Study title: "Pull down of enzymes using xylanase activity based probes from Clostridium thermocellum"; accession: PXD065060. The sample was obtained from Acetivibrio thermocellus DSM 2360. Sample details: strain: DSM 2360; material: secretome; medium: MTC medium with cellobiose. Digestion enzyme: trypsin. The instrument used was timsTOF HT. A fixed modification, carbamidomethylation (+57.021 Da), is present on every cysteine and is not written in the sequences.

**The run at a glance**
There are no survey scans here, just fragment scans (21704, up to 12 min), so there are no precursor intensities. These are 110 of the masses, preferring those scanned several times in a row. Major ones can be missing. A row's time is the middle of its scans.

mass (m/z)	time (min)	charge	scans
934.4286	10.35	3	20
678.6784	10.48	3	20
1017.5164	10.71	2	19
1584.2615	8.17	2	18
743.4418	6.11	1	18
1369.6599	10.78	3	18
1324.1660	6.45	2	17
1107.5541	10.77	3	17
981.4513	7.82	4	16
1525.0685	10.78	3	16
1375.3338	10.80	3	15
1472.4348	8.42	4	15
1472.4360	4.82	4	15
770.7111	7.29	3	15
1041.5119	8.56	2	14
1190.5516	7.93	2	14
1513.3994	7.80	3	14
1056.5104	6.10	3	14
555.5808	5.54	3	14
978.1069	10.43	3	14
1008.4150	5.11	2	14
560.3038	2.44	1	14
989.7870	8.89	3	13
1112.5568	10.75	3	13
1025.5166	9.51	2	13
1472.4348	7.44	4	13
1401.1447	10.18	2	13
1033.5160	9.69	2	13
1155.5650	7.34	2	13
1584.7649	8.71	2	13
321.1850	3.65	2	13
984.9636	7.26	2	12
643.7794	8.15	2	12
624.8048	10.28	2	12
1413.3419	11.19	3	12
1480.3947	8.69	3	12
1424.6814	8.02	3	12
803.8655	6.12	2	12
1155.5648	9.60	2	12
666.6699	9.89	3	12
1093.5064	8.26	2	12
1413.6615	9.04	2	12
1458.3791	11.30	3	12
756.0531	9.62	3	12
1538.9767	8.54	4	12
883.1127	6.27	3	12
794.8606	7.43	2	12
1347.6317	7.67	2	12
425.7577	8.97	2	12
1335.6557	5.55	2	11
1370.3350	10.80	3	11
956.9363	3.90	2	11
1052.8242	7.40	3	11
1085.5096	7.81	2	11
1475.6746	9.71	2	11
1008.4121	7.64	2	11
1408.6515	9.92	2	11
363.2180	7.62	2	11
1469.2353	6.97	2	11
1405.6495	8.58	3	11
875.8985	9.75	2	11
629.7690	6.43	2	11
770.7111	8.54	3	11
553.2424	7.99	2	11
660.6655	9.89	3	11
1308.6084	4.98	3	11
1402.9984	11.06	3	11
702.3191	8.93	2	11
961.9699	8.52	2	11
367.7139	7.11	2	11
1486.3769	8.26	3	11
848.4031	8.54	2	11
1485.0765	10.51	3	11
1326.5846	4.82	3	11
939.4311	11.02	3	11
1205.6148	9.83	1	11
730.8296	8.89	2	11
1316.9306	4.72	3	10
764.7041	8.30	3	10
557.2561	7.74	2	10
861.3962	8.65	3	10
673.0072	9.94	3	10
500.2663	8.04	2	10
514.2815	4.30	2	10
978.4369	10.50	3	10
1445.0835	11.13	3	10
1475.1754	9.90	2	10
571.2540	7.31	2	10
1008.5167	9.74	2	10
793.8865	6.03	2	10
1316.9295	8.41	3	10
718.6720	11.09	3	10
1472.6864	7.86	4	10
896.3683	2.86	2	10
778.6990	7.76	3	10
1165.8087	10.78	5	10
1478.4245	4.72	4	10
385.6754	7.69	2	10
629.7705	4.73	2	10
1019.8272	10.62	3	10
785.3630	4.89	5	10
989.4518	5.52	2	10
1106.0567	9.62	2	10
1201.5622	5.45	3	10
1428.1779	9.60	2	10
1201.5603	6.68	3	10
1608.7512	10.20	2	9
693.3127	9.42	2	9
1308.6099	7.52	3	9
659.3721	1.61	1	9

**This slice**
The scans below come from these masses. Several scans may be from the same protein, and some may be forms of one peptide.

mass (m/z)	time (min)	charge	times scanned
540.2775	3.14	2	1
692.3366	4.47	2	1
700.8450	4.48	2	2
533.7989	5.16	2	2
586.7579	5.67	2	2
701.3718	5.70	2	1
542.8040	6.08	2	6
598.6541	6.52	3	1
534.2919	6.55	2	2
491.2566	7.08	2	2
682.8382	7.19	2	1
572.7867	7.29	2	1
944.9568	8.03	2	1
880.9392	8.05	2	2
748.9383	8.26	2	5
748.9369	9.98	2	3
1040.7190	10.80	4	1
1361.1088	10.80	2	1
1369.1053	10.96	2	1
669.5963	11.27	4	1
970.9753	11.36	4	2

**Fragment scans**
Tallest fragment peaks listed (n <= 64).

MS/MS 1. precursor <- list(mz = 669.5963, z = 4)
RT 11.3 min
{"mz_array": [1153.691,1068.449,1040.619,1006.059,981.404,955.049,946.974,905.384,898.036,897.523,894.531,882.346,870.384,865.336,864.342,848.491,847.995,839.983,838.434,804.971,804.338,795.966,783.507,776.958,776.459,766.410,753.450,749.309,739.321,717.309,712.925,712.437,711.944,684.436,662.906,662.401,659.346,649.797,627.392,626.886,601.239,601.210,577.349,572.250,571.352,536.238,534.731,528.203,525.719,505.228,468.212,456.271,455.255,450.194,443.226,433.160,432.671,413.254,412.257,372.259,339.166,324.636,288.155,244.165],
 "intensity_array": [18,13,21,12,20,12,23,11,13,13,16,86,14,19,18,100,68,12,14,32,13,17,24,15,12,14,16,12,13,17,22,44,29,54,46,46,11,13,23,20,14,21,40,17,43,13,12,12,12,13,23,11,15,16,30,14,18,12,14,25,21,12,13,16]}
Annotated peaks: y2 +PK = 244.165, y3 +K = 372.259, y5 +AQ = 571.352, y6 +I = 684.436, y7 +V = 783.507, y9 +EQ = 1040.619, y10 +L = 1153.691, y10++ = 577.349, y11++ +V = 626.886, y12++ +A = 662.401, y13++ +V = 711.944, y16++ +SGQ = 847.995, y17++ +V = 897.523, y18++ +D = 955.049, b4 = 450.194, b8 = 882.346, b9 +V = 981.404, b10 +S = 1068.449, y8-NH3 = 894.531, y15-NH3++ = 795.966, b7-H2O = 749.309, b8-H2O = 864.342, b8-NH3 = 865.336, internal-QVIA = 412.257, y11++ 13C = 627.392, y12++ 13C = 662.906, y16++ 13C = 848.491
Proposed sequence: YTGQTDTDVSGQVAVLEQVIAQKPK (confidence 0.99)

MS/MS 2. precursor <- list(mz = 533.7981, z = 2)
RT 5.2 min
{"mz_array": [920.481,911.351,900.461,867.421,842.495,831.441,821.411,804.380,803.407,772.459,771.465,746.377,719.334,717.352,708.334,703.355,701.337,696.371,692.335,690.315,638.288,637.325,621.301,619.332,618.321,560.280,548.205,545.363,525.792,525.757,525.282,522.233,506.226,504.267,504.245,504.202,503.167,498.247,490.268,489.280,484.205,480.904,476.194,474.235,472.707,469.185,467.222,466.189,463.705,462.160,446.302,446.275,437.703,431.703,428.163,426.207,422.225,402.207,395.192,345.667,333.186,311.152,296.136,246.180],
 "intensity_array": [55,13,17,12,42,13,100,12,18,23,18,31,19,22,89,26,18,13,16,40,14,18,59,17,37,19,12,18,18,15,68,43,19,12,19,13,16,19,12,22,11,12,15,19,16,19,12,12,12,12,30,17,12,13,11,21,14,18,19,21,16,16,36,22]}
Annotated peaks: none
Proposed sequence: none found

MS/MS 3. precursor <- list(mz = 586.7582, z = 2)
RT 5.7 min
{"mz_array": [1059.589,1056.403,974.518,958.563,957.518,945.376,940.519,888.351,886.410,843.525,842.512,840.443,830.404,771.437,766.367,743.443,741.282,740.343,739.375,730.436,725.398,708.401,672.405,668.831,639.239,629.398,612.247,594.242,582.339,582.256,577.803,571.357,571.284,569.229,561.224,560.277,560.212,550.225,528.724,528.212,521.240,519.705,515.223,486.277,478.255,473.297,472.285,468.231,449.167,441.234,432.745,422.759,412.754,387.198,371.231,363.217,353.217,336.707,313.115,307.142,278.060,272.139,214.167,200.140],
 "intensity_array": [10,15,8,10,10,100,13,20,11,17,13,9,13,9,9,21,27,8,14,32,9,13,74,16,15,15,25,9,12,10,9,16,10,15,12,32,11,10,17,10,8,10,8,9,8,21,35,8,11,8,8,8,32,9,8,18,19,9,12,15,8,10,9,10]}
Annotated peaks: y2 +CK = 307.142, y4 +DW[Trp->Kynurenin] = 612.247, y5 +E = 741.282, y6 +F = 888.351, y7 +G = 945.376, y4-H2O = 594.242, y8-NH3 = 1056.403, y8-H2O++ = 528.212, a2 = 200.140, internal-GFED = 449.167
Proposed sequence: VQGFEDW[Trp->Kynurenin]CK (confidence 0.90)

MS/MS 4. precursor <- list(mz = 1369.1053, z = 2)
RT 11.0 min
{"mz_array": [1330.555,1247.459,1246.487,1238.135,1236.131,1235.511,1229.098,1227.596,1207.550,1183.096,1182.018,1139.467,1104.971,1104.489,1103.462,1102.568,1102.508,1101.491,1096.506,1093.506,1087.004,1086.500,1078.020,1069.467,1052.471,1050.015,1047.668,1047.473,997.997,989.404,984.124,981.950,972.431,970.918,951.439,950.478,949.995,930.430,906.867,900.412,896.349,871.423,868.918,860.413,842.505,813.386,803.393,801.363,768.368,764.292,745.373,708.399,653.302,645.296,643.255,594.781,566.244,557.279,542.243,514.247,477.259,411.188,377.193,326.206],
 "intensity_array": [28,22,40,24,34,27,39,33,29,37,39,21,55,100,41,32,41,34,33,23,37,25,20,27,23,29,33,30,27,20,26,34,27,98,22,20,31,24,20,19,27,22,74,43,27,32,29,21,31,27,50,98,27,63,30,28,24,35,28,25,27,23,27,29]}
Annotated peaks: none
Proposed sequence: not identified

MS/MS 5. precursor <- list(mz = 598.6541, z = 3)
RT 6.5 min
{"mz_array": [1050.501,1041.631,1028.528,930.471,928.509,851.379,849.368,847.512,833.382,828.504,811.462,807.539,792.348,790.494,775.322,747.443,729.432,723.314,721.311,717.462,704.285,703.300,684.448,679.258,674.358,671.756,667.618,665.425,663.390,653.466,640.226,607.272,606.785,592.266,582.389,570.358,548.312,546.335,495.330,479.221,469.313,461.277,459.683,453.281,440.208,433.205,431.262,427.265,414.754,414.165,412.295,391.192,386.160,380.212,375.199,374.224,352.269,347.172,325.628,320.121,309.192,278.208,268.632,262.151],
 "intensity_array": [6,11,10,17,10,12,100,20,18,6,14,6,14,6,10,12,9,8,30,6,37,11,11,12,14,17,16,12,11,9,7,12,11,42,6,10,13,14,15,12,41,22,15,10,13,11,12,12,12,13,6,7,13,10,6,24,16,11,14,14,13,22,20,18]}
Annotated peaks: y2 +SR = 262.151, y3 +E = 391.192, y5 +NS = 592.266, y6 +E = 721.311, y7 +A = 792.348, y8 +G = 849.368, y11++ +YTV = 606.785, b5 = 469.313, b6 +L = 582.389, y6-H2O = 703.300, y6-NH3 = 704.285, y7-NH3 = 775.322, b8-H2O = 828.504, b8-H2O++ = 414.754, internal-KIAV = 412.295
Proposed sequence: GKIAVLYTVGAENSESR (confidence 0.99)

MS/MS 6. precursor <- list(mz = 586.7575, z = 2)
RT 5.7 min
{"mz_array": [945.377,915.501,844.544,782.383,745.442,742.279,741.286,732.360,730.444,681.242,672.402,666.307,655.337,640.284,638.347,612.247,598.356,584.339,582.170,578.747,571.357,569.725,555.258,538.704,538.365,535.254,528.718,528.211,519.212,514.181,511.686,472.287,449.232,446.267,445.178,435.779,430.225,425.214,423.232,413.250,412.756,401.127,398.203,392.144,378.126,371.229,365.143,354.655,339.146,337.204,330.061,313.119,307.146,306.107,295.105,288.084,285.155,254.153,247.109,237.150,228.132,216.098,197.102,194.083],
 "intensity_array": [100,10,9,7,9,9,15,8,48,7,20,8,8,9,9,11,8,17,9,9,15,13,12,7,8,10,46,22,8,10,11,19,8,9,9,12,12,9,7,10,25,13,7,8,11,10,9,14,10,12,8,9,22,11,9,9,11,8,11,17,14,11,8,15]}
Same precursor as scan 3 and at about the same time. Recurring here: scan 3's y2, y4, y5 and y7.
Annotated peaks: y2 +CK = 307.146, y4 +DW[Trp->Kynurenin] = 612.247, y5 +E = 741.286, y7 +GF = 945.377, b2 +VQ = 228.132, b3 +G = 285.155, y8-H2O++ = 528.211, y8-NH3++ = 528.718, internal-FED = 392.144
Proposed sequence: VQGFEDW[Trp->Kynurenin]CK (confidence 0.85)

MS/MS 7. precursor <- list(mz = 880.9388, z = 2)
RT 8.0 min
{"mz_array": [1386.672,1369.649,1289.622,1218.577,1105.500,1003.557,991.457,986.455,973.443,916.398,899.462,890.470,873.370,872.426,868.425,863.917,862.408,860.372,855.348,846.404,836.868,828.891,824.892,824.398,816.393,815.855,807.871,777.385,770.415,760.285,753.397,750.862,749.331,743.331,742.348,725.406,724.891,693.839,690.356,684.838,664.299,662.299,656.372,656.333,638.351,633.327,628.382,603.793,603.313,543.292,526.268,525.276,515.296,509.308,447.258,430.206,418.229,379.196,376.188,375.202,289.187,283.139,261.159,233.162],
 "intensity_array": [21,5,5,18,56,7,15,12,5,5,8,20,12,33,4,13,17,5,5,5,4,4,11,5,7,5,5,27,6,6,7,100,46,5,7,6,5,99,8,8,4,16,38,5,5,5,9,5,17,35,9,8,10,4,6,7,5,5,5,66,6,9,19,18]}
Annotated peaks: y3 +AAK = 289.187, y4 +E = 418.229, y6 +DE = 662.299, y7 +S = 749.331, y8 +L = 862.408, y9 +E = 991.457, y10 +N = 1105.500, y11 +L = 1218.577, y12 +A = 1289.622, y13 +P = 1386.672, y13++ = 693.839, y14++ +N = 750.862, y15++ +F = 824.398, b2 +IF = 261.159, b3 +N = 375.202, b5 +PA = 543.292, b6 +L = 656.372, b7 +N = 770.415, b8 +E = 899.462, y9-H2O = 973.443, y13-NH3 = 1369.649, y13-H2O++ = 684.838, y14-NH3++ = 742.348, b5-H2O = 525.276, b5-NH3 = 526.268, b7-NH3 = 753.397, a2 = 233.162, a5 = 515.296, a6 = 628.382, precursor-NH3++ = 872.426, internal-NPA = 283.139, internal-FNPA = 430.206, internal-PALNEL = 638.351
Proposed sequence: IFNPALNELSDEEAAK (confidence 0.99)

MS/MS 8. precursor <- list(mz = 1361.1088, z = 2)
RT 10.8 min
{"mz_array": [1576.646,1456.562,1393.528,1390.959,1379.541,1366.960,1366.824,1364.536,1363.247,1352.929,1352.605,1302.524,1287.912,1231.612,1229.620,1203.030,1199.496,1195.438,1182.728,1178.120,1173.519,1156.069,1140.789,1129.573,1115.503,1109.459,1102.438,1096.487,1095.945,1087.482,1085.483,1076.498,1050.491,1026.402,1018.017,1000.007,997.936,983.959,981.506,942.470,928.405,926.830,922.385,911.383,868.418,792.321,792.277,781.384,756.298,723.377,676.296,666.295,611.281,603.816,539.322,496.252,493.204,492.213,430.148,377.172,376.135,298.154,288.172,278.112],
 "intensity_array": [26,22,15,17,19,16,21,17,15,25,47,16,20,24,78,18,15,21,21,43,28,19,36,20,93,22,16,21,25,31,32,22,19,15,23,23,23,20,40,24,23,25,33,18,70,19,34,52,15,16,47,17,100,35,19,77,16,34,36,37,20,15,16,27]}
Annotated peaks: y3 +YWK = 496.252, y4 +D = 611.281, y6 +GI = 781.384, y7 +S = 868.418, y8 +L = 981.506, y10 +TF = 1229.620, y18++ = 1115.503, b5 = 492.213, b7 +PS = 676.296, b12 = 1393.528, precursor-NH3++ = 1352.605
Proposed sequence: GYVGDPSDEYYM[Oxidation]VTFLSGIDYWK (confidence 0.90)

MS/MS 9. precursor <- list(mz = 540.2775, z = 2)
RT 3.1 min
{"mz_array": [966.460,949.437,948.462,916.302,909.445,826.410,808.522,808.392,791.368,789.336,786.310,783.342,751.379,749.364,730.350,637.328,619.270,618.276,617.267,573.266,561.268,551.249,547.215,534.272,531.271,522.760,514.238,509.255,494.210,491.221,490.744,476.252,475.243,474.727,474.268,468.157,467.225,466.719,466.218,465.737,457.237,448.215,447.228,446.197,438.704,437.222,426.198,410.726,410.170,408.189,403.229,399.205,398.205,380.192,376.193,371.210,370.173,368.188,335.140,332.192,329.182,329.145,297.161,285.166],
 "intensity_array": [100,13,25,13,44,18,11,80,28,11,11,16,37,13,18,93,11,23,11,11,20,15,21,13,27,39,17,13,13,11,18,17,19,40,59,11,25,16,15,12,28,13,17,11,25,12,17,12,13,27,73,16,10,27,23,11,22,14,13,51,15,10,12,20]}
Annotated peaks: y3 +GQK = 332.192, y4 +A = 403.229, y5 +A = 474.268, y6 +Y = 637.328, y7 +N = 751.379, y7++ = 376.193, y8 +G = 808.392, y9 +T = 909.445, y10 +G = 966.460, b4 = 329.182, y5-NH3 = 457.237, y8-NH3 = 791.368, y10-H2O = 948.462, y10-NH3 = 949.437, y10-H2O++ = 474.727, b5-NH3 = 426.198, b8-H2O = 730.350, precursor-H2O++ = 531.271
Proposed sequence: LGTGNYAAGQK (confidence 0.99)

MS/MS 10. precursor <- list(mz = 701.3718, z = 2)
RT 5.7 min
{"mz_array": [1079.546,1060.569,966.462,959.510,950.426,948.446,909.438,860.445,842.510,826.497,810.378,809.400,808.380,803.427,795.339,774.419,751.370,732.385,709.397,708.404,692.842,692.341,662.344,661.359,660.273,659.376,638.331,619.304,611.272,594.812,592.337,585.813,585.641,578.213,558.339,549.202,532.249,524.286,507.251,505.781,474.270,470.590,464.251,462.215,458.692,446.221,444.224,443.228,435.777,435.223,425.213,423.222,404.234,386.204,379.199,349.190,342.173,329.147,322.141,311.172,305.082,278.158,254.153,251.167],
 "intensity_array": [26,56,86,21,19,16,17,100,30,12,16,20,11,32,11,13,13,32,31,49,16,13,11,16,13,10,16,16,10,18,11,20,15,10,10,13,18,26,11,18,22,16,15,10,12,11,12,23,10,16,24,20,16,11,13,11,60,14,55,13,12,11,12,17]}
Annotated peaks: y5 = 619.304, y6 +I = 732.385, y7 +A = 803.427, y8 +G = 860.445, y9 +V = 959.510, y10 +T = 1060.569, y11++ +Q = 594.812, b3 +NVQ = 342.173, b4 +T = 443.228, y11-H2O++ = 585.813, b4-H2O = 425.213, b5-H2O = 524.286, internal-QTVG = 386.204
Proposed sequence: NVQTVGAIDVTER (confidence 0.99)
Probably co-isolated: SAYLGTGNYAAGQK/2 at m/z 700.84, with b3 = 322.141, b4 = 435.223, y5 = 474.270, y7 = 751.370, y9 = 909.438, y10 = 966.462, y11 = 1079.546

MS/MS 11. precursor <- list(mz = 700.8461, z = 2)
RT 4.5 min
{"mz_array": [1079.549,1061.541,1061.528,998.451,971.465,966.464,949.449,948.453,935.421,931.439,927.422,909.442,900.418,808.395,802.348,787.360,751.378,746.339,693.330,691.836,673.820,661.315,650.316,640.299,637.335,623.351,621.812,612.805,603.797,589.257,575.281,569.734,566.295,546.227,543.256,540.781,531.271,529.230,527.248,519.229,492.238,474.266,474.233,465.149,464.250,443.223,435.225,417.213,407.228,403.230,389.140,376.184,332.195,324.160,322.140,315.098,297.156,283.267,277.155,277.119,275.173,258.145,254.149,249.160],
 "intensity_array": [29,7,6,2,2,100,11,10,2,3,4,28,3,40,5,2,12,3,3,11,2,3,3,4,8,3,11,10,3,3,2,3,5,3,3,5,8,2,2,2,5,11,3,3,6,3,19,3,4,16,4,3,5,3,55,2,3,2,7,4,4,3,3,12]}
Relative to scan 9, the neutral mass is about 321.14 Da heavier. Recurring here: scan 9's y4, y5, y6, y7, y7++, y8, y9 and y10. Shifted by that mass: scan 9's b4 to 650.316 (b7 here).
Annotated peaks: y2 +QK = 275.173, y3 +G = 332.195, y4 +A = 403.230, y5 +A = 474.266, y6 +Y = 637.335, y7 +N = 751.378, y7++ = 376.184, y8 +G = 808.395, y9 +T = 909.442, y10 +G = 966.464, y11 +L = 1079.549, y12++ +Y = 621.812, b3 +SAY = 322.140, b4 +L = 435.225, b5 +G = 492.238, b7 +TG = 650.316, b9 +NY = 927.422, b10 +A = 998.451, y2-NH3 = 258.145, y10-H2O = 948.453, y10-NH3 = 949.449, y11-H2O = 1061.541, y11-H2O++ = 531.271, y12-H2O++ = 612.805, b4-H2O = 417.213, b5-H2O = 474.233, b6-H2O = 575.281, b8-H2O = 746.339, a4 = 407.228, a5 = 464.250, precursor-H2O++ = 691.836, internal-YL-CO = 249.160, internal-YL = 277.155
Proposed sequence: SAYLGTGNYAAGQK (confidence 0.99)

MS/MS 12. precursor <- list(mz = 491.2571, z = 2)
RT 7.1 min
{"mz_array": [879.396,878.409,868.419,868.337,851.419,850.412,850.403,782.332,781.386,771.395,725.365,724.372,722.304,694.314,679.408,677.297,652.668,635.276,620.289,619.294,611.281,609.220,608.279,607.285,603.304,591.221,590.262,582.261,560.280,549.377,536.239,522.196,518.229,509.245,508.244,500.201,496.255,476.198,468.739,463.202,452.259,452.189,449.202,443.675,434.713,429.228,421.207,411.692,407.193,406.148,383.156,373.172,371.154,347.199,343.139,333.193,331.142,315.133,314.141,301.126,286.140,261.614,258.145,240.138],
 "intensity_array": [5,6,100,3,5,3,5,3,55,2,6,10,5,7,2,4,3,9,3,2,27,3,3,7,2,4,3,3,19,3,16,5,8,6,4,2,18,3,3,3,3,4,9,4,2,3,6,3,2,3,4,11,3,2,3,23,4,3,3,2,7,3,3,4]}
Compared with scan 8, this peptide measures about 1739.70 Da lighter. Recurring here: scan 8's y3, y4, y6 and y7.
Annotated peaks: y2 +WK = 333.193, y3 +Y = 496.255, y4 +D = 611.281, y5 +I = 724.372, y6 +G = 781.386, y7 +S = 868.419, y7++ = 434.713, b3 +LSG = 258.145, y7-H2O = 850.412, internal-GID = 286.140, internal-SGID = 373.172, internal-GIDY = 449.202
Proposed sequence: LSGIDYWK (confidence 0.99)

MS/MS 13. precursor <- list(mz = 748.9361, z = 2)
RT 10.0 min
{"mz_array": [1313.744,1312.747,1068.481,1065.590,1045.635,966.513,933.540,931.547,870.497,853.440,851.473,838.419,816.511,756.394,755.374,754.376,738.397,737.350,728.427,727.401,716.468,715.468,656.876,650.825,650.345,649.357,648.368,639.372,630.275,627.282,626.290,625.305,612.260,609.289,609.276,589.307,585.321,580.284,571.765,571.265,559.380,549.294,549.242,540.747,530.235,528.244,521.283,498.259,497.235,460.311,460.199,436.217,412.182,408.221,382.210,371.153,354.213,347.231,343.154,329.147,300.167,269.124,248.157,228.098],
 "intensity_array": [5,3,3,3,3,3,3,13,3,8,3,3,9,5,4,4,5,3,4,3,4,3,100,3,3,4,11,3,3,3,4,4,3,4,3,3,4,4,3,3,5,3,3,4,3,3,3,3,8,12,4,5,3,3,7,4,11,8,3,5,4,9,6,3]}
Annotated peaks: y2 +TK = 248.157, y3 +V = 347.231, y4 +I = 460.311, y5 +V = 559.380, y7 +GV = 715.468, y8 +T = 816.511, y9 +D = 931.547, y13 = 1312.747, y13++ = 656.876, y13-NH3++ = 648.368, b5-NH3 = 436.217, b6-NH3 = 549.294, internal-PGN = 269.124, internal-LPGN = 382.210, internal-PGNLD = 497.235
Proposed sequence: ALPGNLDTGVVIVTK (confidence 0.99)

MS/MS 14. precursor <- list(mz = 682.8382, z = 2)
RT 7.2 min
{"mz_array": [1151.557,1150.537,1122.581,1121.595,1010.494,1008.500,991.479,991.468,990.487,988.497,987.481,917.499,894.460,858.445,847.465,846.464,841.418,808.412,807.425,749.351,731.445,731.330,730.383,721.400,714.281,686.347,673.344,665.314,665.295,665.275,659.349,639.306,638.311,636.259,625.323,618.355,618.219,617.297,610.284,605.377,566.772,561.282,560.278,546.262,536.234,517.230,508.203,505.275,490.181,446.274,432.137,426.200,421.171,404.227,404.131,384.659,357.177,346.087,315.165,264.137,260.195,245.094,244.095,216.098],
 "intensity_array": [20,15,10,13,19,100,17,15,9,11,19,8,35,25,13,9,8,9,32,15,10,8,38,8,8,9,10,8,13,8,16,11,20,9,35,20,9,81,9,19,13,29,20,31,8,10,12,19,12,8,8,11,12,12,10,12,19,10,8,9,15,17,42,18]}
Annotated peaks: y2 +LK = 260.195, y5 +MTI = 605.377, y7 +SD = 807.425, y8 +S = 894.460, y9 +N = 1008.500, y10 +I = 1121.595, y12++ +GA = 625.323, b3 +DGA = 244.095, b4 +I = 357.177, y9-H2O = 990.487, y9-NH3 = 991.479, a3 = 216.098, internal-INS = 315.165
Proposed sequence: DGAINSSDMTILK (confidence 0.99)

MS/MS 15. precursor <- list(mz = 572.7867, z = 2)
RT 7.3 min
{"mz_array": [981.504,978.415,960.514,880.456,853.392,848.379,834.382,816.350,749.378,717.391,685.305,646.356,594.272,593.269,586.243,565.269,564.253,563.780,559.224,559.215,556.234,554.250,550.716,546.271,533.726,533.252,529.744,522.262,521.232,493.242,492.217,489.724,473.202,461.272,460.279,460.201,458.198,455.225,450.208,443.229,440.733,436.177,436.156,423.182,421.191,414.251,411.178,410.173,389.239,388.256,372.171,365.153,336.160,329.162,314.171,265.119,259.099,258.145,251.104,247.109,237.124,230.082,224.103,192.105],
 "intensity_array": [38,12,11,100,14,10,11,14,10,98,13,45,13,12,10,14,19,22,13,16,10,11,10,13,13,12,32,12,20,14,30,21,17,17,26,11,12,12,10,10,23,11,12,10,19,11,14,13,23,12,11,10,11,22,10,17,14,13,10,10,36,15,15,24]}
Annotated peaks: y3 +IEK = 389.239, y4 +A = 460.279, y5 +W = 646.356, y6 +A = 717.391, y7 +Y = 880.456, y7++ = 440.733, y8 +T = 981.504, b2 +YT = 265.119, b5 +YAW = 685.305, y2-H2O = 258.145, b2-H2O = 247.109, b3-H2O = 410.173, a2 = 237.124, precursor-H2O++ = 563.780, internal-AIE = 314.171, internal-AWA = 329.162
Proposed sequence: YTYAWAIEK (confidence 0.99)

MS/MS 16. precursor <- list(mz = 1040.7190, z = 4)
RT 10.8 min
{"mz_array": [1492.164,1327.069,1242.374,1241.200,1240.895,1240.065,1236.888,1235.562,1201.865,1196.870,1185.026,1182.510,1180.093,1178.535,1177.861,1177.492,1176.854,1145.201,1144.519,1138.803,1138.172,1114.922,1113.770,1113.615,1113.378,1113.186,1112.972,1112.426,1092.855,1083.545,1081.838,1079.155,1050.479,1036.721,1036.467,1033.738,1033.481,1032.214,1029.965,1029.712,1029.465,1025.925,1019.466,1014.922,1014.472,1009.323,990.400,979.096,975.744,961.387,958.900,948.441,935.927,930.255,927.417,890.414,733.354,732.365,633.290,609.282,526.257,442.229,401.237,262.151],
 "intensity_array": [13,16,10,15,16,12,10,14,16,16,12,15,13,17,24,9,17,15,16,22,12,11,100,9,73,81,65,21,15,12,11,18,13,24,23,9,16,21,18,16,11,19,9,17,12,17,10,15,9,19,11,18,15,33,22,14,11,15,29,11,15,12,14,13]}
Annotated peaks: none
Proposed sequence: no peptide assigned

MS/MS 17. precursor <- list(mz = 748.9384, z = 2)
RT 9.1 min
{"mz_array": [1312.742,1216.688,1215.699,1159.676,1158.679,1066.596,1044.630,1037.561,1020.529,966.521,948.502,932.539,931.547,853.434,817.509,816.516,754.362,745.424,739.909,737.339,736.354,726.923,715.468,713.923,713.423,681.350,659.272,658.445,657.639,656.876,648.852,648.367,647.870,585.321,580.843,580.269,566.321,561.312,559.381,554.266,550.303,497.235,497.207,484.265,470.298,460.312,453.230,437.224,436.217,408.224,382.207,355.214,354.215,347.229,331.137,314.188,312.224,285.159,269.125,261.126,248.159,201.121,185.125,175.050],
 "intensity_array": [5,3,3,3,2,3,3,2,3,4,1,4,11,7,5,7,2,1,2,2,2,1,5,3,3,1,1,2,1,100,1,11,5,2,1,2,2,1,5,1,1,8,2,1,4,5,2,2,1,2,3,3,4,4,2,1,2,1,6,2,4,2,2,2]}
The same precursor as scan 13. The peaks in common include scan 13's y3, y4, y5, y7, y8, y9, y13 and y13++.
Annotated peaks: y2 +TK = 248.159, y3 +V = 347.229, y4 +I = 460.312, y5 +V = 559.381, y6 +V = 658.445, y7 +G = 715.468, y8 +T = 816.516, y9 +D = 931.547, y10 +L = 1044.630, y11 +N = 1158.679, y12 +G = 1215.699, y13 +P = 1312.742, y13++ = 656.876, y14++ +L = 713.423, b6 = 566.321, b7 +D = 681.350, b11 = 1037.561, y13-H2O++ = 647.870, y13-NH3++ = 648.367, b5-NH3 = 436.217, b11-NH3 = 1020.529, internal-VT = 201.121, internal-PGN = 269.125, internal-LPGN = 382.207, internal-PGNLD = 497.235, y14++ 13C = 713.923
Proposed sequence: ALPGNLDTGVVIVTK (confidence 0.99)

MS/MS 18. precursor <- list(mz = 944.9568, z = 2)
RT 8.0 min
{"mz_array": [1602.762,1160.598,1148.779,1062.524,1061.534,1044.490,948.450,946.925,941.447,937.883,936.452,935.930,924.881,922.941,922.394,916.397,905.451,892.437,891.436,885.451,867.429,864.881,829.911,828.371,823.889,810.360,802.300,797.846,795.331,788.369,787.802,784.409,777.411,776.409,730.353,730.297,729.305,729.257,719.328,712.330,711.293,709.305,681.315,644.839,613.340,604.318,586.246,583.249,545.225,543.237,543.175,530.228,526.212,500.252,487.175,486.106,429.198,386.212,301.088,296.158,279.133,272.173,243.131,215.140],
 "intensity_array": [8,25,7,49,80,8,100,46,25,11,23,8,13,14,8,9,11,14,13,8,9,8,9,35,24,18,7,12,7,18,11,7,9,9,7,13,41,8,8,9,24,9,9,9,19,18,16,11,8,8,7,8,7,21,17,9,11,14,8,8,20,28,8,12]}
Annotated peaks: y2 +PR = 272.173, y3 +N = 386.212, y4 +N = 500.252, y5 +L = 613.340, y6 +Y = 776.409, y7 +D = 891.436, y8 +G = 948.450, y9 +L = 1061.534, y10 +V = 1160.598, y11++ +Q = 644.839, y14++ +DDG = 788.369, y15++ +A = 823.889, b2 +EI = 243.131, b4 +AD = 429.198, b7 +DGQ = 729.305, b8 +V = 828.371, b9 +L = 941.447, b3-H2O = 296.158, b5-H2O = 526.212, b7-H2O = 711.293, b8-H2O = 810.360, a2 = 215.140, precursor-NH3++ = 936.452, y6 13C = 777.411, y7 13C = 892.437
Proposed sequence: EIADDGQVLGDYLNNPR (confidence 0.99)

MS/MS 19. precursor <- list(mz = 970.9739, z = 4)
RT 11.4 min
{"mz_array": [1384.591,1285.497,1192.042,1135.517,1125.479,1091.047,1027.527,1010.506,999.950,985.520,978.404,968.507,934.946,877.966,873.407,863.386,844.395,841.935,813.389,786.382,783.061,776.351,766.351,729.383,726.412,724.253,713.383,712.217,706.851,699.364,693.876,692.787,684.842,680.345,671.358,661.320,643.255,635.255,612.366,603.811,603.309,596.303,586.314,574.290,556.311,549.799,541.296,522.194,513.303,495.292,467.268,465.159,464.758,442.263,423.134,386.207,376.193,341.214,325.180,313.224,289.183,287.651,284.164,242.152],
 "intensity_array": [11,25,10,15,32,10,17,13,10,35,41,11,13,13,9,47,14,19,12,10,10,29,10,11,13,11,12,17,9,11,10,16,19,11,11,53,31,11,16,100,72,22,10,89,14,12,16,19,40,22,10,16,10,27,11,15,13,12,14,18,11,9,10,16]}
Annotated peaks: y3 +SNR = 376.193, y5 +PT = 574.290, y5++ = 287.651, y6 +S = 661.320, y7 +D = 776.351, y8 +S = 863.386, y9 +D = 978.404, y10 +F = 1125.479, y11 +C = 1285.497, y11++ = 643.255, y12 +V = 1384.591, y12++ = 692.787, y22++ = 1192.042, b3 +GIA = 242.152, b4 +V = 341.214, b5 +T = 442.263, b6 +A = 513.303, b7 +V = 612.366, b8 +N = 726.412, b11 +STA = 985.520, b6-H2O = 495.292, b11-NH3 = 968.507, a4 = 313.224, internal-CFD = 423.134, internal-FDSD = 465.159
Proposed sequence: GIAVTAVNSTALADTINSAIEQGISVVCFDSDSPTSNR (confidence 0.90)

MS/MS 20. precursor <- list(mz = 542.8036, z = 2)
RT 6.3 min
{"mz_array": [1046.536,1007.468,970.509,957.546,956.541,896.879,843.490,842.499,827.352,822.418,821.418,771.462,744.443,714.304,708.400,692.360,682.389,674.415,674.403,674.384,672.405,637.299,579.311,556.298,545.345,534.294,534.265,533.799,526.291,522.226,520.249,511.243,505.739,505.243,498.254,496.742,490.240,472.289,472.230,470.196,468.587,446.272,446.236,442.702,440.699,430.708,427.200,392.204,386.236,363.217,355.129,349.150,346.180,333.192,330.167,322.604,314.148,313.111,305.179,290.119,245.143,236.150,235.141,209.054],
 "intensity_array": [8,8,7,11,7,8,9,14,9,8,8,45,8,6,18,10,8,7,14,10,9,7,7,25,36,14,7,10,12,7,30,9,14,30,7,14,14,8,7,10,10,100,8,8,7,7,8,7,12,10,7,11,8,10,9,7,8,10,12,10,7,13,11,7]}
Annotated peaks: y6 = 674.403, y7 +P = 771.462, y7++ = 386.236, y8 +A = 842.499, y9 +N = 956.541, b3 +QNA = 314.148, b5-H2O = 522.226, b8-H2O = 821.418, precursor-H2O++ = 533.799, precursor-NH3++ = 534.294, b8-H2O 13C = 822.418
Proposed sequence: QNAPEVSLVK (confidence 0.90)

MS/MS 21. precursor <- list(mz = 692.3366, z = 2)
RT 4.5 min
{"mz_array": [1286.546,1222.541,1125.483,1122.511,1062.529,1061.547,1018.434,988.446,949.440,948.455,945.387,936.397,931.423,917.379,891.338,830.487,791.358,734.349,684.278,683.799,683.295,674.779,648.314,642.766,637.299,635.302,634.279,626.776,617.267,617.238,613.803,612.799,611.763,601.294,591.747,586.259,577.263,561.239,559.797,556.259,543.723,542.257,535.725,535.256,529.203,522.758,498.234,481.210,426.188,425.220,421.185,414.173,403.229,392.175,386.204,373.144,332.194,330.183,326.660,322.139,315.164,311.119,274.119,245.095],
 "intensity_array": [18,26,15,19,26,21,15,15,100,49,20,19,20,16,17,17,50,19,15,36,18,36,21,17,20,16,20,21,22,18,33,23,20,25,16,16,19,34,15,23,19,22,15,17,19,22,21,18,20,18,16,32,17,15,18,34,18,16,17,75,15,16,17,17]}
Annotated peaks: none
Proposed sequence: no reliable match

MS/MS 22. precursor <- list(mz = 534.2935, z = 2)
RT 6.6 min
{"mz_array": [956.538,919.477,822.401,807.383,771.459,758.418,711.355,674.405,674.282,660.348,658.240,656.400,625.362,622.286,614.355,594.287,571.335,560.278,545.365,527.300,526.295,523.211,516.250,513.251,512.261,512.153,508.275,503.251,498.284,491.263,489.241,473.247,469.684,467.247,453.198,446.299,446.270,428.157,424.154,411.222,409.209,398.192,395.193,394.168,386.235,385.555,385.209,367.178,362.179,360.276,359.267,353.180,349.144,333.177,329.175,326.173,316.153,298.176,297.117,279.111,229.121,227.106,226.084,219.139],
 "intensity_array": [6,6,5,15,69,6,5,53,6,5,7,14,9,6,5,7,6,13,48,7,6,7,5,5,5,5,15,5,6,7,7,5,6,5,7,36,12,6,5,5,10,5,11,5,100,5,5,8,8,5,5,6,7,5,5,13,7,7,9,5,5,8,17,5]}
Against scan 20, the neutral mass is about 17.02 Da lighter. Recurring here: that scan's y6, y7, y7++ and y9.
Annotated peaks: y3 +LVK = 359.267, y4 +S = 446.299, y5 +V = 545.365, y6 +E = 674.405, y7 +P = 771.459, y7++ = 386.235, y9 +NA = 956.538, b2 +[Gln->pyro-Glu]-QN = 226.084, b3 +A = 297.117, b4 +P = 394.168, b5 +E = 523.211, b6 +V = 622.286, b8 +SL = 822.401, y6-H2O = 656.400, b3-H2O = 279.111, a6 = 594.287, internal-EVS = 316.153, internal-PEV = 326.173
Proposed sequence: [Gln->pyro-Glu]-QNAPEVSLVK (confidence 0.99)

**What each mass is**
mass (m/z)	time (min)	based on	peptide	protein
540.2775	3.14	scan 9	LGTGNYAAGQK	Periplasmic binding protein/LacI transcriptional regulator (A3DCF2)
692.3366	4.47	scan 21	unknown	-
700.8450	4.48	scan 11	SAYLGTGNYAAGQK	Periplasmic binding protein/LacI transcriptional regulator (A3DCF2)
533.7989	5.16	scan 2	unknown	-
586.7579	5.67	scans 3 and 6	VQGFEDW[Trp->Kynurenin]CK	Periplasmic binding protein/LacI transcriptional regulator (A3DCF2)
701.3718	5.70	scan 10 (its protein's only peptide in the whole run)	NVQTVGAIDVTER	Hydrogenase, Fe-only (A3DCA1) (rests on one peptide)
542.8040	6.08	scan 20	QNAPEVSLVK	Periplasmic binding protein/LacI transcriptional regulator (A3DCF2)
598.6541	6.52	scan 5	GKIAVLYTVGAENSESR	Periplasmic binding protein/LacI transcriptional regulator (A3DCF2)
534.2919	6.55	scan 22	[Gln->pyro-Glu]-QNAPEVSLVK	Periplasmic binding protein/LacI transcriptional regulator (A3DCF2)
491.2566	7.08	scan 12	LSGIDYWK	Periplasmic binding protein/LacI transcriptional regulator (A3DCF2)
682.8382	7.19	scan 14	DGAINSSDMTILK	celA
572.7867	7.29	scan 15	YTYAWAIEK	Iron-containing alcohol dehydrogenase (A3DCF3)
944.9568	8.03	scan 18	EIADDGQVLGDYLNNPR	Iron-containing alcohol dehydrogenase (A3DCF3)
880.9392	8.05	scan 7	IFNPALNELSDEEAAK	Iron-containing alcohol dehydrogenase (A3DCF3)
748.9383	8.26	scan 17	ALPGNLDTGVVIVTK	Periplasmic binding protein/LacI transcriptional regulator (A3DCF2)
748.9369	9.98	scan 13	ALPGNLDTGVVIVTK	Periplasmic binding protein/LacI transcriptional regulator (A3DCF2)
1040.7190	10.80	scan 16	unknown	-
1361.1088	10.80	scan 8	GYVGDPSDEYYM[Oxidation]VTFLSGIDYWK	Periplasmic binding protein/LacI transcriptional regulator (A3DCF2)
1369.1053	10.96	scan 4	unknown	-
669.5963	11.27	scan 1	YTGQTDTDVSGQVAVLEQVIAQKPK	Periplasmic binding protein/LacI transcriptional regulator (A3DCF2)
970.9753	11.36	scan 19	GIAVTAVNSTALADTINSAIEQGISVVCFDSDSPTSNR	Periplasmic binding protein/LacI transcriptional regulator (A3DCF2)

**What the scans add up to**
- Scans 1, 3, 5, 6, 8, 9, 11, 12, 13, 17, 19, 20 and 22: 10 peptides of Periplasmic binding protein/LacI transcriptional regulator (Cthe_0393, A3DCF2). These scans cover residues 33-55, 74-150, 163-198 and 297-311 of its 321 residues.
- Scans 7, 15 and 18: 3 peptides of Iron-containing alcohol dehydrogenase (Cthe_0394, A3DCF3). These scans cover residues 293-301, 308-323 and 354-370 of its 389 residues.